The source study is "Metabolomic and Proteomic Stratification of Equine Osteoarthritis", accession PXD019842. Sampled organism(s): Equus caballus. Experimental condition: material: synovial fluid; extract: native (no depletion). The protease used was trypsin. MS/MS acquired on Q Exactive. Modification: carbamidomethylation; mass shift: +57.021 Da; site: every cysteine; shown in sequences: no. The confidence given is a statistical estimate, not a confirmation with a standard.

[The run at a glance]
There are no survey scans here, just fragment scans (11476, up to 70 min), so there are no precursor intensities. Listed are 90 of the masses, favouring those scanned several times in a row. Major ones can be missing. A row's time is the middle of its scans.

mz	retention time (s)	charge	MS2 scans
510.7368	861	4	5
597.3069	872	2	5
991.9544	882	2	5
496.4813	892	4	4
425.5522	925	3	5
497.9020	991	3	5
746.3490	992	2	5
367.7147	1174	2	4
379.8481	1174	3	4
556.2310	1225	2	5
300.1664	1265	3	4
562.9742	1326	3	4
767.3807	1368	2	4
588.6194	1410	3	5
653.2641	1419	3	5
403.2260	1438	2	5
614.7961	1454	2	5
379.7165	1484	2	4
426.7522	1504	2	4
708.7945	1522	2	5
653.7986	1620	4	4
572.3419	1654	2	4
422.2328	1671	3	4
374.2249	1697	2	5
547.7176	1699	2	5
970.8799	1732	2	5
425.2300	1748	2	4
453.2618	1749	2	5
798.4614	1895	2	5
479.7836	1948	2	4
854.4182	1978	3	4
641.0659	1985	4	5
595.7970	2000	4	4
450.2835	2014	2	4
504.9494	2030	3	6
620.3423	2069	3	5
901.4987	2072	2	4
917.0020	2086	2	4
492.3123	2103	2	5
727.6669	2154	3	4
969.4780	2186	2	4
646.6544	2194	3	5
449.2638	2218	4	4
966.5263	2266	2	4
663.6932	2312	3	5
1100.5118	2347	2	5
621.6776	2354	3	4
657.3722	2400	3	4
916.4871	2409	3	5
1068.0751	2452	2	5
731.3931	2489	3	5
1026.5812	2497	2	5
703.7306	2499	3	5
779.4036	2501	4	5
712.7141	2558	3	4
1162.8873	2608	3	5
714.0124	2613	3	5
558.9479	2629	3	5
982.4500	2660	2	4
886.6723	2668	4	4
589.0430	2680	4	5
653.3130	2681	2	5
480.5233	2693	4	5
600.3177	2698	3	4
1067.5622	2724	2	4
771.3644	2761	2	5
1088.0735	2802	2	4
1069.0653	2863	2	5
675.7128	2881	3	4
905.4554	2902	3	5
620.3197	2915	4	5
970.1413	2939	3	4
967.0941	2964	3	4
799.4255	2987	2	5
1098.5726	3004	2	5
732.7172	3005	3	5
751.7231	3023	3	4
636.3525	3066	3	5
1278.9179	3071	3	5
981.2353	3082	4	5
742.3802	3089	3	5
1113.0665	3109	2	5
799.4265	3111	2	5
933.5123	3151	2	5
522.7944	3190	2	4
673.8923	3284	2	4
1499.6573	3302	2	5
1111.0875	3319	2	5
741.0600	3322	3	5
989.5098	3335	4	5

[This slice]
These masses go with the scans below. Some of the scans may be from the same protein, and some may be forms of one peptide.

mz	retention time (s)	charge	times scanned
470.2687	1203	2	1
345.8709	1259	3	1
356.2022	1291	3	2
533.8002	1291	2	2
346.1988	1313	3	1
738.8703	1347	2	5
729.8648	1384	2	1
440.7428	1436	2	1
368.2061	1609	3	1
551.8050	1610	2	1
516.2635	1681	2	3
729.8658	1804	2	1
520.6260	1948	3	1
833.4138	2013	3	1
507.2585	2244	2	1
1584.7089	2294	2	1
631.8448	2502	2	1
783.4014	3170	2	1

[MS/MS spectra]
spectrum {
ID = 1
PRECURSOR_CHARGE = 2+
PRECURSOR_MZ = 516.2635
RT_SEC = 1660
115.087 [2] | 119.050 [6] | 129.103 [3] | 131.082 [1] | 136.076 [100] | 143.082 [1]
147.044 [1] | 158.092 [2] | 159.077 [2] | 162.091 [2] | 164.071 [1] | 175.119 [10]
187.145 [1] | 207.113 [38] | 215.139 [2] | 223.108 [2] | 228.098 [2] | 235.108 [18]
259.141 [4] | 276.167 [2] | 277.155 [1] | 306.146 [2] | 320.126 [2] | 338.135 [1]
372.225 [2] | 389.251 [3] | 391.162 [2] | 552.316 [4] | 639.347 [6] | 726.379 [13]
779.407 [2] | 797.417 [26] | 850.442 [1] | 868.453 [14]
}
Fragment matches:
y1: 175.12
y2: 276.17
y3: 389.25
y4: 552.32
y5: 639.35
y6: 726.38
y7: 797.42
y8: 868.45
b2: 235.11
b3: 306.15
y1-NH3: 158.09
y2-NH3: 259.14
y3-NH3: 372.23
y7-H2O: 779.41
y8-H2O: 850.44
a2: 207.11
internal-AA-CO: 115.09
internal-AS-CO: 131.08
internal-AA: 143.08
internal-AS: 159.08
internal-LT-CO: 187.15
internal-LT: 215.14
internal-YL: 277.16
internal-SSY-H2O: 320.13
internal-SSY: 338.14
immonium Y: 136.08
Sequence: YAASSYLTR
Conf.: 0.99

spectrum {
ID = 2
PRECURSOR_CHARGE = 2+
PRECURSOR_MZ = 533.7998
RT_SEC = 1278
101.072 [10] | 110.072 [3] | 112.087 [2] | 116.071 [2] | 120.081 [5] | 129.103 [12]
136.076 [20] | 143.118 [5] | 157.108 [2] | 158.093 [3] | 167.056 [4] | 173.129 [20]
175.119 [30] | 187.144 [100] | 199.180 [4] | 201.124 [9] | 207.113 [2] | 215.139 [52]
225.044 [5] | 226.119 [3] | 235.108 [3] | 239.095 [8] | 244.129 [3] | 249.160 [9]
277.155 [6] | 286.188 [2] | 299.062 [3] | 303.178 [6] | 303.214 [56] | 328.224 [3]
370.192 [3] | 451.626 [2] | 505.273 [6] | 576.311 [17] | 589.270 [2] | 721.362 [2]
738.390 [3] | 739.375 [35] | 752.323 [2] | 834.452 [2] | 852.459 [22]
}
Fragment matches:
y1: 175.12
y2: 303.21
y4: 505.27
y5: 576.31
y6: 739.38
y6^2+: 370.19
y7: 852.46
b2: 215.14
b3: 328.22
y1-H2O: 157.11
y1-NH3: 158.09
y2-NH3: 286.19
y6-H2O: 721.36
y7-H2O: 834.45
a2: 187.14
internal-YA-CO: 207.11
internal-YA: 235.11
internal-N[Deamidated]K: 244.13
internal-IY-CO: 249.16
internal-IY: 277.16
immonium R-NH3: 112.09
immonium Y: 136.08
Sequence: TLIYASN[Deamidated]KR
Conf.: 0.99

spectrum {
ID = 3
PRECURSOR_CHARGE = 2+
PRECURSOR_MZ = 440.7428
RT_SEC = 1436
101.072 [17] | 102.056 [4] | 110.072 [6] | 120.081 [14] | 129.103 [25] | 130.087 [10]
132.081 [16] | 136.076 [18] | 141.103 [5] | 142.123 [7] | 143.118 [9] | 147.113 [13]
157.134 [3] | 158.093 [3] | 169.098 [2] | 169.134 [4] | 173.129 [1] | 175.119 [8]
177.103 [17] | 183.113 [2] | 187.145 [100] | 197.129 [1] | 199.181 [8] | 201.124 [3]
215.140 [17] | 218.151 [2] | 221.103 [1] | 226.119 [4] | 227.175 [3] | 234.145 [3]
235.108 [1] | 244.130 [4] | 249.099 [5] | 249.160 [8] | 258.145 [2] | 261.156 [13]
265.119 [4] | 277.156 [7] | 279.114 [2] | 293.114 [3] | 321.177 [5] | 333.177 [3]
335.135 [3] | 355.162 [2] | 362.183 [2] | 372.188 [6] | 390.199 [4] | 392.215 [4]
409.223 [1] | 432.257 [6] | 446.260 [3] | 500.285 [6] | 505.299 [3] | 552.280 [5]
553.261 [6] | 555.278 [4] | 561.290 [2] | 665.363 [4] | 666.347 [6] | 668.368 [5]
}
Fragment matches:
y1: 147.11
y3: 333.18
y4: 390.20
y5: 553.26
y6: 666.35
b2: 215.14
y1-H2O: 129.10
y1-NH3: 130.09
y2-H2O: 244.13
y4-H2O: 372.19
b2-H2O: 197.13
a2: 187.15
immonium Y: 136.08
Sequence: TLIYGAN[Deamidated]K
Conf.: 0.70

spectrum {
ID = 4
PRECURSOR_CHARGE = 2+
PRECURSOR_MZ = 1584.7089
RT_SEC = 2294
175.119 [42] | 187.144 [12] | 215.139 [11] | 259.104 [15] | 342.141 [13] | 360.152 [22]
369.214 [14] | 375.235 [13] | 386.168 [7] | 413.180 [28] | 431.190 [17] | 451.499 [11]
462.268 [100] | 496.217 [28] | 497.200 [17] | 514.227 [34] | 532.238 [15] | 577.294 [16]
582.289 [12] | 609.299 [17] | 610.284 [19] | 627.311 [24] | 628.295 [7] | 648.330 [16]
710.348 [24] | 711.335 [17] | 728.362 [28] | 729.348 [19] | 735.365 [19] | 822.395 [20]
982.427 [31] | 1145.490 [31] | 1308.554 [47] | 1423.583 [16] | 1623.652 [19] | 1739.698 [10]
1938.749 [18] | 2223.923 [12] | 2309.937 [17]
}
Fragment matches:
y1: 175.12
y3: 375.24
y4: 462.27
y5: 577.29
y6: 648.33
y7: 735.37
y8: 822.40
y9: 982.43
y10: 1145.49
y11: 1308.55
y12: 1423.58
y14: 1623.65
y21: 2309.94
b3: 259.10
b4: 360.15
b5: 431.19
b6: 532.24
b4-H2O: 342.14
b5-H2O: 413.18
b6-H2O: 514.23
b7-H2O: 627.31
b7-NH3: 628.30
b8-H2O: 728.36
b8-NH3: 729.35
internal-TL-CO: 187.14
internal-TL: 215.14
Sequence: SGNTATLTISGVQAEDEADYYCSSADSSLR
Conf.: 0.99

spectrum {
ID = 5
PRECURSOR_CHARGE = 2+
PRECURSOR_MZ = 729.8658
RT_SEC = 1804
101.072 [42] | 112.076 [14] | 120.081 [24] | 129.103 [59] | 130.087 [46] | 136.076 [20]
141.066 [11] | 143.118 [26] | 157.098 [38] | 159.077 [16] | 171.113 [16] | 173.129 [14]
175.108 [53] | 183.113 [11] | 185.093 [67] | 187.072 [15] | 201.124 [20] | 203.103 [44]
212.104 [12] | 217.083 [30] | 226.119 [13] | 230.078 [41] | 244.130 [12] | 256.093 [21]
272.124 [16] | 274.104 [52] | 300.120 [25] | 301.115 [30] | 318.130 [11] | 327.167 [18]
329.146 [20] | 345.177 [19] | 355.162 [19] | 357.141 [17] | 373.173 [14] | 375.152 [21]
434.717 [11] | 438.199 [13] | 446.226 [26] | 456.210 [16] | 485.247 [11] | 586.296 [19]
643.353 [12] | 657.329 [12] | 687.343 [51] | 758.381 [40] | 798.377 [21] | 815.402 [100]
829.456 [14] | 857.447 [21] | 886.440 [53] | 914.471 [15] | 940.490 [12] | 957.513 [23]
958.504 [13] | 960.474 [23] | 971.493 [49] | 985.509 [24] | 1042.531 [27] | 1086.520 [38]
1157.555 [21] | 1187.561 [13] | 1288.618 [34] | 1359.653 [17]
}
Fragment matches:
y6: 643.35
y7: 758.38
y9: 960.47
y13: 1359.65
b3: 329.15
immonium Q: 101.07
Sequence: VNDAVTTDGVQT[Dehydrated]TR
Conf.: 0.15
Competing matches: VNDAVTTDGVQTT[Dehydrated]R 0.15
Localization is not certain.

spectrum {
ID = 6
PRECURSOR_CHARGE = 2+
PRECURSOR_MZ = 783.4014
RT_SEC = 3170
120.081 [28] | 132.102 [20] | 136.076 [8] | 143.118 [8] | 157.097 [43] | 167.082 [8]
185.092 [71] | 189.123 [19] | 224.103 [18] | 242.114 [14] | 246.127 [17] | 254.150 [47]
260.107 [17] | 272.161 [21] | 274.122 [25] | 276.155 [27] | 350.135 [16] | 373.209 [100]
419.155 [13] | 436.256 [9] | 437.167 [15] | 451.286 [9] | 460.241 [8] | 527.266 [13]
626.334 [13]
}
Fragment matches:
y1: 132.10
y2: 189.12
y3: 276.16
y4: 373.21
y5: 460.24
b3: 272.16
b3-H2O: 254.15
b6-H2O: 626.33
internal-SP-CO: 157.10
internal-SP-H2O: 167.08
internal-SP: 185.09
internal-PSG-H2O: 224.10
internal-PSG: 242.11
internal-CL-CO: 246.13
internal-VC: 260.11
internal-CL: 274.12
internal-SDF: 350.14
internal-SDFS: 437.17
immonium F: 120.08
Sequence: ATVVCLISDFSPSGL
Conf.: 0.90

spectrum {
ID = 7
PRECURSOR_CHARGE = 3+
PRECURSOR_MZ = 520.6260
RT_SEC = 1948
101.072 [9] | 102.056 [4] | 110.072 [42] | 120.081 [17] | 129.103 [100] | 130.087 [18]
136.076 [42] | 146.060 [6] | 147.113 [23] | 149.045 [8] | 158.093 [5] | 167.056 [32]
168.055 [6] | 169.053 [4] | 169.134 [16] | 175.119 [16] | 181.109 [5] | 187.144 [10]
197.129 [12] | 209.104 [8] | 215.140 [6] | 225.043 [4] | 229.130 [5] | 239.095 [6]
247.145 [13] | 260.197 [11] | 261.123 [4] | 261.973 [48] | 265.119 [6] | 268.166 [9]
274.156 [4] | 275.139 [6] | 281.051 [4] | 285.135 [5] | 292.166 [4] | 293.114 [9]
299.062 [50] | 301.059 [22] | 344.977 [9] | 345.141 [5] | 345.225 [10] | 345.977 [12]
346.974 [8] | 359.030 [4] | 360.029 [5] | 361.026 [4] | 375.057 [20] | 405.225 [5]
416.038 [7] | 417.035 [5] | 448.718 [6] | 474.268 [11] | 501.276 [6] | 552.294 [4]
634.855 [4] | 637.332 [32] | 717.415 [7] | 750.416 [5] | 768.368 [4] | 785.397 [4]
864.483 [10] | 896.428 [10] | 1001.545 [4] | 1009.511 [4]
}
Fragment matches:
y1: 147.11
y2: 260.20
y3^2+: 187.14
y6: 717.42
y7: 864.48
y8: 1001.55
y8^2+: 501.28
y11^2+: 634.86
b2: 292.17
y1-H2O: 129.10
y1-NH3: 130.09
b2-H2O: 274.16
b2-NH3: 275.14
internal-PVA: 268.17
internal-TDQ: 345.14
internal-PVAH: 405.23
internal-PVAHF: 552.29
immonium Q: 101.07
immonium H: 110.07
immonium F: 120.08
immonium Y: 136.08
Sequence: KYPVAHFTDQILK
Conf.: 0.99

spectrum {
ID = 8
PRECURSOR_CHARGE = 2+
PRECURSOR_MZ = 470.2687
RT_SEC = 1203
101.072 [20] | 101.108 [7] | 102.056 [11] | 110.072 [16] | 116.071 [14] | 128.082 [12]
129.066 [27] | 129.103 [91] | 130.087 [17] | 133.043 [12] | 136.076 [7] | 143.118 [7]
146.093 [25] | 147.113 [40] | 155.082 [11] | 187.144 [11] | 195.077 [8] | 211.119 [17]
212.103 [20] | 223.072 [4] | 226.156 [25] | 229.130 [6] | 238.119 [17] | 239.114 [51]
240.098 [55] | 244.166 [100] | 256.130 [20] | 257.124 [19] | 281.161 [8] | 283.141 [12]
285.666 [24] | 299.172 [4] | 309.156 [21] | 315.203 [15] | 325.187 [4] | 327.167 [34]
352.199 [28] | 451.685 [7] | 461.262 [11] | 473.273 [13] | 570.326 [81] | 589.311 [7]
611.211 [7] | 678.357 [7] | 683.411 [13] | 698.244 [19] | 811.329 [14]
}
Fragment matches:
y1: 147.11
y2: 244.17
y3: 315.20
y5: 473.27
y6: 570.33
y6^2+: 285.67
y7: 683.41
b2: 257.12
y1-H2O: 129.10
y1-NH3: 130.09
y2-H2O: 226.16
b2-H2O: 239.11
b2-NH3: 240.10
b3-H2O: 352.20
b7-H2O: 678.36
a1: 101.07
a2: 229.13
parent-H2O^2+: 461.26
internal-PG: 155.08
internal-PGT-H2O: 238.12
internal-PGT: 256.13
internal-PGTA: 327.17
immonium K: 101.11
Sequence: QQIPGTAPK
Conf.: 0.90
Competing matches: QQLPGTAPK 0.10
The I/L forms fit the peaks equally well.

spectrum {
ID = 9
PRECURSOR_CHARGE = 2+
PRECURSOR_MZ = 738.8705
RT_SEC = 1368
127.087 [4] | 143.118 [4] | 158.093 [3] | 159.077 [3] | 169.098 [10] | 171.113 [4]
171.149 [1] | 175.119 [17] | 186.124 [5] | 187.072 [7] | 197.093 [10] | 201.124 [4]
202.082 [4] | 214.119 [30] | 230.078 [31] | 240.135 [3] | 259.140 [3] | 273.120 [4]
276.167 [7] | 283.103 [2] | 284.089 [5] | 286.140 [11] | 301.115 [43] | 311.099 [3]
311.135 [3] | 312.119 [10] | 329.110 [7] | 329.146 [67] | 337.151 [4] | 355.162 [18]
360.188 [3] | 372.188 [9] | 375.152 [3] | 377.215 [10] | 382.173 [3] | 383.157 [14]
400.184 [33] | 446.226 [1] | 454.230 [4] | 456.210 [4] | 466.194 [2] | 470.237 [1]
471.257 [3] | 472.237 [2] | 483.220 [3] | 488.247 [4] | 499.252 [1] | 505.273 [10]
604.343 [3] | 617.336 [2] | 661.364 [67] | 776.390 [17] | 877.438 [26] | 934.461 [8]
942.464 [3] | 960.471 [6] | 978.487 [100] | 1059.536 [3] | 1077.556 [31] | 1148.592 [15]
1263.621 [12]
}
Fragment matches:
y1: 175.12
y2: 276.17
y3: 377.22
y4: 505.27
y5: 604.34
y6: 661.36
y7: 776.39
y8: 877.44
y9: 978.49
y10: 1077.56
y11: 1148.59
y12: 1263.62
b2: 214.12
b3: 329.15
b4: 400.18
b5: 499.25
y1-NH3: 158.09
y2-NH3: 259.14
y3-NH3: 360.19
y4-NH3: 488.25
y9-H2O: 960.47
y10-H2O: 1059.54
b2-NH3: 197.09
b3-H2O: 311.14
b3-NH3: 312.12
b4-H2O: 382.17
b4-NH3: 383.16
a2: 186.12
a4: 372.19
a5: 471.26
internal-AV-CO: 143.12
internal-DA-CO: 159.08
internal-AV: 171.11
internal-DA: 187.07
internal-VT: 201.12
internal-ND-CO: 202.08
internal-ND: 230.08
internal-DAV: 286.14
internal-NDA: 301.12
internal-TTDG: 375.15
Sequence: VNDAVTTDGVQTTR
Conf.: 0.99

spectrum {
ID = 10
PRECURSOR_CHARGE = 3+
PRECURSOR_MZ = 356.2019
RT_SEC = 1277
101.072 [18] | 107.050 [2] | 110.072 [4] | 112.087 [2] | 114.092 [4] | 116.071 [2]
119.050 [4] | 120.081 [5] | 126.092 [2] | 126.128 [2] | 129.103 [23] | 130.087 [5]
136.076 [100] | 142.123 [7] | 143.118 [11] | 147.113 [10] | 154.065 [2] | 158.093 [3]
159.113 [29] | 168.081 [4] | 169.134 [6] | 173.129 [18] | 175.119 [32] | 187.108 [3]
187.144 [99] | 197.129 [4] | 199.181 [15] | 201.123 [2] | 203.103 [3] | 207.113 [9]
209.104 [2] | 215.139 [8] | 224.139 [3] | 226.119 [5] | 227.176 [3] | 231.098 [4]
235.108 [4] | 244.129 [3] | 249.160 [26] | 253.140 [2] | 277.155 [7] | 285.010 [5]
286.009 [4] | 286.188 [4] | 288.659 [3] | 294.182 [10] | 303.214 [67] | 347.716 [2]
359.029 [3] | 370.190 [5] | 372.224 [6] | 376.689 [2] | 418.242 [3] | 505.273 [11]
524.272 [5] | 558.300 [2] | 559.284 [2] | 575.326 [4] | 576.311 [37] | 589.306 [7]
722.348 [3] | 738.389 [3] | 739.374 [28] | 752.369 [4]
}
Same neutral mass as scan 2, in a different charge state and at about the same time. Recurring here: that scan's b2, y1, y2, y4, y5, y6 and y6^2+.
Fragment matches:
y1: 175.12
y2: 303.21
y3: 418.24
y4: 505.27
y4^2+: 253.14
y5: 576.31
y5^2+: 288.66
y6: 739.37
y6^2+: 370.19
b2: 215.14
y1-NH3: 158.09
y2-NH3: 286.19
y5-H2O: 558.30
y5-NH3: 559.28
y6-NH3: 722.35
b2-H2O: 197.13
a2: 187.14
internal-LI-CO: 199.18
internal-YA-CO: 207.11
internal-LI: 227.18
internal-YA: 235.11
internal-N[Deamidated]K: 244.13
internal-IY-CO: 249.16
internal-IY: 277.16
immonium R-NH3: 112.09
immonium Y: 136.08
Sequence: TLIYASN[Deamidated]KR
Conf.: 0.99

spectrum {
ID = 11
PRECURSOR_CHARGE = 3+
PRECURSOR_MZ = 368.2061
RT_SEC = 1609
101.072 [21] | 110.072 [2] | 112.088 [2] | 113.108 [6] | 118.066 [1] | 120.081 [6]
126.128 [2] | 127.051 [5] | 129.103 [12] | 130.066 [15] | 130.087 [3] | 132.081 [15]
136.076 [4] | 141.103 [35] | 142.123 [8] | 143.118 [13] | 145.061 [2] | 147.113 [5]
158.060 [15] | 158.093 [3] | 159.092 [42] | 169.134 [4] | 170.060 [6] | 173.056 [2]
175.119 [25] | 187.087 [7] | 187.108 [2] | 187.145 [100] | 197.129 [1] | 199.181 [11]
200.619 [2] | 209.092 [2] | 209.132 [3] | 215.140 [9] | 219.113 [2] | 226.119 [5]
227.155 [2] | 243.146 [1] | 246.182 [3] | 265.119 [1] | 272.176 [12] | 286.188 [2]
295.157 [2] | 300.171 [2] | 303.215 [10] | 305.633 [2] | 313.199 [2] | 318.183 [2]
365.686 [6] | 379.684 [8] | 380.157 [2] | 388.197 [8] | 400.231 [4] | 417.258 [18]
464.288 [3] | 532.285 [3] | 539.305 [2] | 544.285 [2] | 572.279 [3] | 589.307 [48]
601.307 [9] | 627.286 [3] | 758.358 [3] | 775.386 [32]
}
Fragment matches:
y1: 175.12
y2: 303.22
y3: 417.26
y3^2+: 209.13
y4: 532.29
y5: 589.31
y5^2+: 295.16
y6: 775.39
y6^2+: 388.20
b2: 215.14
y1-NH3: 158.09
y2-NH3: 286.19
y3-NH3: 400.23
y3-NH3^2+: 200.62
y5-NH3: 572.28
y6-NH3: 758.36
y6-NH3^2+: 379.68
b2-H2O: 197.13
a2: 187.15
internal-GN[Deamidated]-CO: 145.06
internal-GN[Deamidated]: 173.06
internal-NK: 243.15
internal-IW-CO: 272.18
internal-IW: 300.17
immonium R-NH3: 112.09
immonium W: 159.09
Sequence: TLIWGN[Deamidated]NKR
Conf.: 0.99

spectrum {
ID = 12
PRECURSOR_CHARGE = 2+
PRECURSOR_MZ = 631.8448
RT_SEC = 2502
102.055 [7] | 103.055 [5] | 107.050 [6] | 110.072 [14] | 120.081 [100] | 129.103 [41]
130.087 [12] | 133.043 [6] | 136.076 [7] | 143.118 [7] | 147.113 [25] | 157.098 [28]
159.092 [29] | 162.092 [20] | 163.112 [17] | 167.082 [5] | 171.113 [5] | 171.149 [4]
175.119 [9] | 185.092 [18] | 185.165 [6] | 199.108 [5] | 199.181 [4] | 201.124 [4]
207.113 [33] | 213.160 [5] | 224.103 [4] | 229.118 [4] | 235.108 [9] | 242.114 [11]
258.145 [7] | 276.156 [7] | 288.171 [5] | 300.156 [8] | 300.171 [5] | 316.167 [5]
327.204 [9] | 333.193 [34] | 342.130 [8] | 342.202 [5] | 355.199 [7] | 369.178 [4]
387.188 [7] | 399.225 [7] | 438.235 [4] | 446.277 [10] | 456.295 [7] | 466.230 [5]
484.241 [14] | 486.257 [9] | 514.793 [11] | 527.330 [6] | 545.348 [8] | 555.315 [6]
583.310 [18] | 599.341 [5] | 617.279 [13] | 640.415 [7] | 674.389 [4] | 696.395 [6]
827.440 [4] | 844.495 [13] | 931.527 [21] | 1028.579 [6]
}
Fragment matches:
y1: 147.11
y2: 333.19
y3: 446.28
y4: 545.35
y5: 674.39
y7: 844.50
y8: 931.53
y9: 1028.58
y9^2+: 514.79
b2: 235.11
y1-H2O: 129.10
y1-NH3: 130.09
y2-NH3: 316.17
a2: 207.11
internal-GL-CO: 143.12
internal-SP-CO: 157.10
internal-SP-H2O: 167.08
internal-GL: 171.11
internal-SP: 185.09
internal-VI-CO: 185.17
internal-EV-CO: 201.12
internal-VI: 213.16
internal-PSG-H2O: 224.10
internal-EV: 229.12
internal-PSG: 242.11
internal-SGL: 258.15
internal-GLE: 300.16
internal-IW: 300.17
internal-LEV: 342.20
internal-PSGL: 355.20
internal-SGLE: 387.19
internal-GLEV: 399.23
internal-PSGLE: 484.24
internal-PSGLEV: 583.31
immonium E: 102.06
immonium F: 120.08
immonium W: 159.09
Sequence: FSPSGLEVIWK
Conf.: 0.99

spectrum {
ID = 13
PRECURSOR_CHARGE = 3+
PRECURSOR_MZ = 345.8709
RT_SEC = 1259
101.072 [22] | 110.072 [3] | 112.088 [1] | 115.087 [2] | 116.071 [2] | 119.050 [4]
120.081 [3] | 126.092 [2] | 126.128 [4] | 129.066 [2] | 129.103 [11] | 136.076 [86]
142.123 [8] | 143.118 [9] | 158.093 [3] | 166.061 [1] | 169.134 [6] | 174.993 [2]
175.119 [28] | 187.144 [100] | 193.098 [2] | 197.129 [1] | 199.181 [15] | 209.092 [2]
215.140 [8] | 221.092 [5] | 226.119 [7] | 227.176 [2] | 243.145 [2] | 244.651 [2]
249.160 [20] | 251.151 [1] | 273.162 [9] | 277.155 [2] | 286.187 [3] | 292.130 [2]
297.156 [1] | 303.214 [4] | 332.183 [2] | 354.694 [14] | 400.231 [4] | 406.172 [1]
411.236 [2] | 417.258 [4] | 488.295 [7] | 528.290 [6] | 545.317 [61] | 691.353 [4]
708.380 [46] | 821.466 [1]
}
Fragment matches:
y1: 175.12
y2: 303.21
y3: 417.26
y4: 488.30
y4^2+: 244.65
y5: 545.32
y5^2+: 273.16
y6: 708.38
y6^2+: 354.69
y7: 821.47
y7^2+: 411.24
b2: 215.14
y1-NH3: 158.09
y2-NH3: 286.19
y3-NH3: 400.23
y5-NH3: 528.29
y6-NH3: 691.35
b2-H2O: 197.13
a2: 187.14
internal-GA-CO: 101.07
internal-GA: 129.07
internal-YG-CO: 193.10
internal-LI-CO: 199.18
internal-YG: 221.09
internal-LI: 227.18
internal-NK: 243.15
internal-IY-CO: 249.16
internal-IY: 277.16
internal-YGA: 292.13
internal-YGAN: 406.17
immonium R-NH3: 112.09
immonium Y: 136.08
Sequence: TLIYGANKR
Conf.: 0.99

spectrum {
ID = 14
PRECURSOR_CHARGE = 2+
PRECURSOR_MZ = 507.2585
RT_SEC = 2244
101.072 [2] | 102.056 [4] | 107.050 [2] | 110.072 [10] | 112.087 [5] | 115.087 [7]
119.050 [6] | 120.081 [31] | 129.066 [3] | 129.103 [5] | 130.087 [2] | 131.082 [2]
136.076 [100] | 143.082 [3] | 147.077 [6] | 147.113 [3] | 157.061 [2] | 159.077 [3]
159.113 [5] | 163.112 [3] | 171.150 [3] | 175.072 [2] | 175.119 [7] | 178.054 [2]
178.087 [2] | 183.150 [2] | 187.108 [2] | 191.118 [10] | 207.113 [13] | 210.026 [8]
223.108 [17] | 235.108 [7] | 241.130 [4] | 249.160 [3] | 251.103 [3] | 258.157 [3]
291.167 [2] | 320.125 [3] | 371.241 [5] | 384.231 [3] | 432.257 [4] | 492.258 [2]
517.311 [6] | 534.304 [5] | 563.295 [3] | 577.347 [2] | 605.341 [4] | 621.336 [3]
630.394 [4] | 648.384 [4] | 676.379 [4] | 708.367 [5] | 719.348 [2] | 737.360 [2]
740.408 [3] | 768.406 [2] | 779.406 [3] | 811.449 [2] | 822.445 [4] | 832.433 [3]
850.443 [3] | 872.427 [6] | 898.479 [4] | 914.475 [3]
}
Relative to scan 1, the neutral mass is about 18.01 Da lighter. Recurring here: scan 1's b2 and y1. Shifted by that mass: that scan's y2 to 258.16, y3 to 371.24, y4 to 534.30, y5 to 621.34, y6 to 708.37.
Fragment matches:
y1: 175.12
y2: 258.16
y3: 371.24
y4: 534.30
y5: 621.34
y6: 708.37
y7: 779.41
y8: 850.44
b2: 235.11
y2-NH3: 241.13
y8-H2O: 832.43
a2: 207.11
internal-AA-CO: 115.09
internal-AS-CO: 131.08
internal-AA: 143.08
internal-SS-CO: 147.08
internal-SS-H2O: 157.06
internal-AS: 159.08
internal-SS: 175.07
internal-SY-CO: 223.11
internal-SY: 251.10
immonium R-NH3: 112.09
immonium Y: 136.08
Sequence: YAASSYLT[Dehydrated]R
Conf.: 0.75

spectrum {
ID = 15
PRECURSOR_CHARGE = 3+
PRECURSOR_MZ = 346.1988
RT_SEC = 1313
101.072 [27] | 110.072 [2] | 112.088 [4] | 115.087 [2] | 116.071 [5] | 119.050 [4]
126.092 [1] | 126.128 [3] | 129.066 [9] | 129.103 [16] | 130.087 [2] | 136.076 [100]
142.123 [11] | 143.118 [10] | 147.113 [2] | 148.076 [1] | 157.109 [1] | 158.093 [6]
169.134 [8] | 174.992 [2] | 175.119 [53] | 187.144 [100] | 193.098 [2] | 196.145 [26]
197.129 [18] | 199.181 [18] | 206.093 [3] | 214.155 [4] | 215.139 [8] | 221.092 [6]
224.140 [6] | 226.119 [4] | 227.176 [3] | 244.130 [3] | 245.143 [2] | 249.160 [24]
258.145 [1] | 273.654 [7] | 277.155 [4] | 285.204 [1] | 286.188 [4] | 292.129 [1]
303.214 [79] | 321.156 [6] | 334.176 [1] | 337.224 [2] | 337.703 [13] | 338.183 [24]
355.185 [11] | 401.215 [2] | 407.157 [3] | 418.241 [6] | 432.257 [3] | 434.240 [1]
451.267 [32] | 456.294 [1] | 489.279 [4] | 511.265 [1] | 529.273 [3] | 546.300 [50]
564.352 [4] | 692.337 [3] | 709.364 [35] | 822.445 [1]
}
Relative to scan 13, this peptide measures about 0.98 Da heavier. The peaks in common include scan 13's b2, y1 and y2. Moved by the same mass, divided by the ion's charge: scan 13's y3 to 418.24, y4 to 489.28, y4^2+ to 245.14, y5 to 546.30, y5^2+ to 273.65.
Fragment matches:
y1: 175.12
y2: 303.21
y3: 418.24
y4: 489.28
y4^2+: 245.14
y5: 546.30
y5^2+: 273.65
y6: 709.36
y6^2+: 355.19
y7: 822.45
b2: 215.14
y1-H2O: 157.11
y1-NH3: 158.09
y2-H2O: 285.20
y2-NH3: 286.19
y3-NH3: 401.22
y5-NH3: 529.27
y6-NH3: 692.34
b2-H2O: 197.13
a2: 187.14
internal-GA-CO: 101.07
internal-GA: 129.07
internal-YG-CO: 193.10
internal-LI-CO: 199.18
internal-YG: 221.09
internal-LI: 227.18
internal-N[Deamidated]K: 244.13
internal-IY-CO: 249.16
internal-IY: 277.16
internal-YGA: 292.13
internal-IYG: 334.18
internal-YGAN[Deamidated]: 407.16
immonium R-NH3: 112.09
immonium Y: 136.08
Sequence: TLIYGAN[Deamidated]KR
Conf.: 0.99

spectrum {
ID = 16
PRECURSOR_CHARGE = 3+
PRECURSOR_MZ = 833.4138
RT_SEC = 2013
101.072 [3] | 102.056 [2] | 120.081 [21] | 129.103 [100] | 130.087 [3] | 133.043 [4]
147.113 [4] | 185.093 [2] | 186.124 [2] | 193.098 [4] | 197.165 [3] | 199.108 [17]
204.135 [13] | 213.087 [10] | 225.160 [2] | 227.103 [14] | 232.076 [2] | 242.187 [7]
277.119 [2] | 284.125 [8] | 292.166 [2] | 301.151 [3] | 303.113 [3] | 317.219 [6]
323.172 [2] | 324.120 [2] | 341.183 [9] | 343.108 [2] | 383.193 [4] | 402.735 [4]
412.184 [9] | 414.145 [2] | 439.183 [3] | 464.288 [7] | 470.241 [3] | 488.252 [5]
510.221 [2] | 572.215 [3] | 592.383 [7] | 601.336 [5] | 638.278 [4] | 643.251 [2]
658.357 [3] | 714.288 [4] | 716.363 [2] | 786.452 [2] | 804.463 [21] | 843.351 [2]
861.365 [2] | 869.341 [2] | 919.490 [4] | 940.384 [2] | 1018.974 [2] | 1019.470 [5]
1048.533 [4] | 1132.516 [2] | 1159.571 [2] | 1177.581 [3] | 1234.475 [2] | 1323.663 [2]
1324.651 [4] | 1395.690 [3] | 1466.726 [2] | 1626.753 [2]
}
Fragment matches: no assignments
Sequence: not identified

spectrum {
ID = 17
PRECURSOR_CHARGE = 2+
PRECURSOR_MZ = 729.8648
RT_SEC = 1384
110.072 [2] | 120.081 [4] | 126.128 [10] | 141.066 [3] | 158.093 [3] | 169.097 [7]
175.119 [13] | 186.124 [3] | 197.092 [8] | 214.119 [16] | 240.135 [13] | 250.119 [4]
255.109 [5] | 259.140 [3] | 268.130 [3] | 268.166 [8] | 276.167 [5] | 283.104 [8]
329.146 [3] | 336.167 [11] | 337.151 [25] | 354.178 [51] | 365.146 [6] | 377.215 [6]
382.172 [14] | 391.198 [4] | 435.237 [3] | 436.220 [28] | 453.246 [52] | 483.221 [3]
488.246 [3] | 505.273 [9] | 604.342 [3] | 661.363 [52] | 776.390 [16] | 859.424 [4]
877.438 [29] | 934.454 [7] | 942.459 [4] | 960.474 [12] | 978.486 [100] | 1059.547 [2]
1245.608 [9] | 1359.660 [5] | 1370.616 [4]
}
Against scan 9, the neutral mass is about 18.01 Da lighter. Shared peaks include that scan's y2, y3, y4, y5, y6, y7, y8 and y9. Moved by the same mass: that scan's b4 to 382.17, y12 to 1245.61.
Fragment matches:
y1: 175.12
y2: 276.17
y3: 377.22
y4: 505.27
y5: 604.34
y6: 661.36
y7: 776.39
y8: 877.44
y9: 978.49
y12: 1245.61
y13: 1359.66
b2: 214.12
b4: 382.17
y1-NH3: 158.09
y2-NH3: 259.14
y4-NH3: 488.25
y8-H2O: 859.42
y9-H2O: 960.47
y10-H2O: 1059.55
b2-NH3: 197.09
b4-NH3: 365.15
a2: 186.12
a4: 354.18
internal-D[Dehydrated]AV: 268.13
internal-ND[Dehydrated]A: 283.10
Sequence: VND[Dehydrated]AVTTDGVQTTR
Conf.: 0.70

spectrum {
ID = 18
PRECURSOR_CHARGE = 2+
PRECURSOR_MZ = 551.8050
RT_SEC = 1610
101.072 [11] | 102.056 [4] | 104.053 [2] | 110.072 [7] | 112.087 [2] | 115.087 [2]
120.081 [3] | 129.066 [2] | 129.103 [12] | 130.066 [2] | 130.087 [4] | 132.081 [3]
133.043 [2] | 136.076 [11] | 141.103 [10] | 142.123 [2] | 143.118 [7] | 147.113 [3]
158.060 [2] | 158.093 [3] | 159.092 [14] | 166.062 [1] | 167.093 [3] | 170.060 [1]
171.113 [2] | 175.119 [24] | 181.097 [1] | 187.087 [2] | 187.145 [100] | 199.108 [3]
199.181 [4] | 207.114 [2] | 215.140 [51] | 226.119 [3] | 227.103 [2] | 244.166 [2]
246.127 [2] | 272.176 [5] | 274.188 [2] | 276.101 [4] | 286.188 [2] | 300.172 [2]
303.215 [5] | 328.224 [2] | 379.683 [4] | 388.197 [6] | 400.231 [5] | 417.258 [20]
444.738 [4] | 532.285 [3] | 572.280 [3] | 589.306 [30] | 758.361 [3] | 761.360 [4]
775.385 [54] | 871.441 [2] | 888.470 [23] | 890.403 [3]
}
Same neutral mass as scan 11, in a different charge state and at about the same time. Recurring here: that scan's b2, y1, y2, y3, y4, y5, y6 and y6^2+.
Fragment matches:
y1: 175.12
y2: 303.22
y3: 417.26
y4: 532.29
y5: 589.31
y6: 775.39
y6^2+: 388.20
y7: 888.47
y7^2+: 444.74
b2: 215.14
b3: 328.22
y1-NH3: 158.09
y2-NH3: 286.19
y3-NH3: 400.23
y5-NH3: 572.28
y6-NH3: 758.36
y6-NH3^2+: 379.68
y7-NH3: 871.44
a2: 187.15
internal-IW-CO: 272.18
internal-IW: 300.17
immonium R-NH3: 112.09
immonium W: 159.09
Sequence: TLIWGN[Deamidated]NKR
Conf.: 0.99

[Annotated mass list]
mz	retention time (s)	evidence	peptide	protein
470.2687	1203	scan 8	QQIPGTAPK	IGL
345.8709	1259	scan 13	TLIYGANKR	a variant or close relative of IGL
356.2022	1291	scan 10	TLIYASN[Deamidated]KR	a variant or close relative of IGL
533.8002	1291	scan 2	TLIYASN[Deamidated]KR	a variant or close relative of IGL
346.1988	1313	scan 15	TLIYGAN[Deamidated]KR	a variant or close relative of IGL
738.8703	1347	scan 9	VNDAVTTDGVQTTR	IGL
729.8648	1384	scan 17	VND[Dehydrated]AVTTDGVQTTR (uncertain)	IGL, if the peptide is right
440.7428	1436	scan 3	TLIYGAN[Deamidated]K (uncertain)	a variant or close relative of IGL, if the peptide is right
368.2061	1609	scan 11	TLIWGN[Deamidated]NKR	a variant or close relative of IGL
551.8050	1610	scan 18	TLIWGN[Deamidated]NKR	a variant or close relative of IGL
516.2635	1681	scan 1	YAASSYLTR	IGL
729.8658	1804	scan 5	VNDAVTTDGVQT[Dehydrated]TR (only a guess)	IGL, if the peptide is right
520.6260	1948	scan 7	KYPVAHFTDQILK	SERPING1
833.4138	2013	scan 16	unassigned	-
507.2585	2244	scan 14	YAASSYLT[Dehydrated]R (uncertain)	IGL, if the peptide is right
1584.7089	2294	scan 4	SGNTATLTISGVQAEDEADYYCSSADSSLR	a variant or close relative of IGL
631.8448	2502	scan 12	FSPSGLEVIWK	IGL
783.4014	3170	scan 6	ATVVCLISDFSPSGL	IGL

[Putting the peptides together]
- Scans 1, 2, 4, 6, 8, 9, 10, 11, 12, 13, 15 and 18: 9 peptides of Immmunoglobulin lambda light chain variable region (IGL, A0A0A1E406) or of its close relatives. Scans 3, 5, 14 and 17 may belong here too.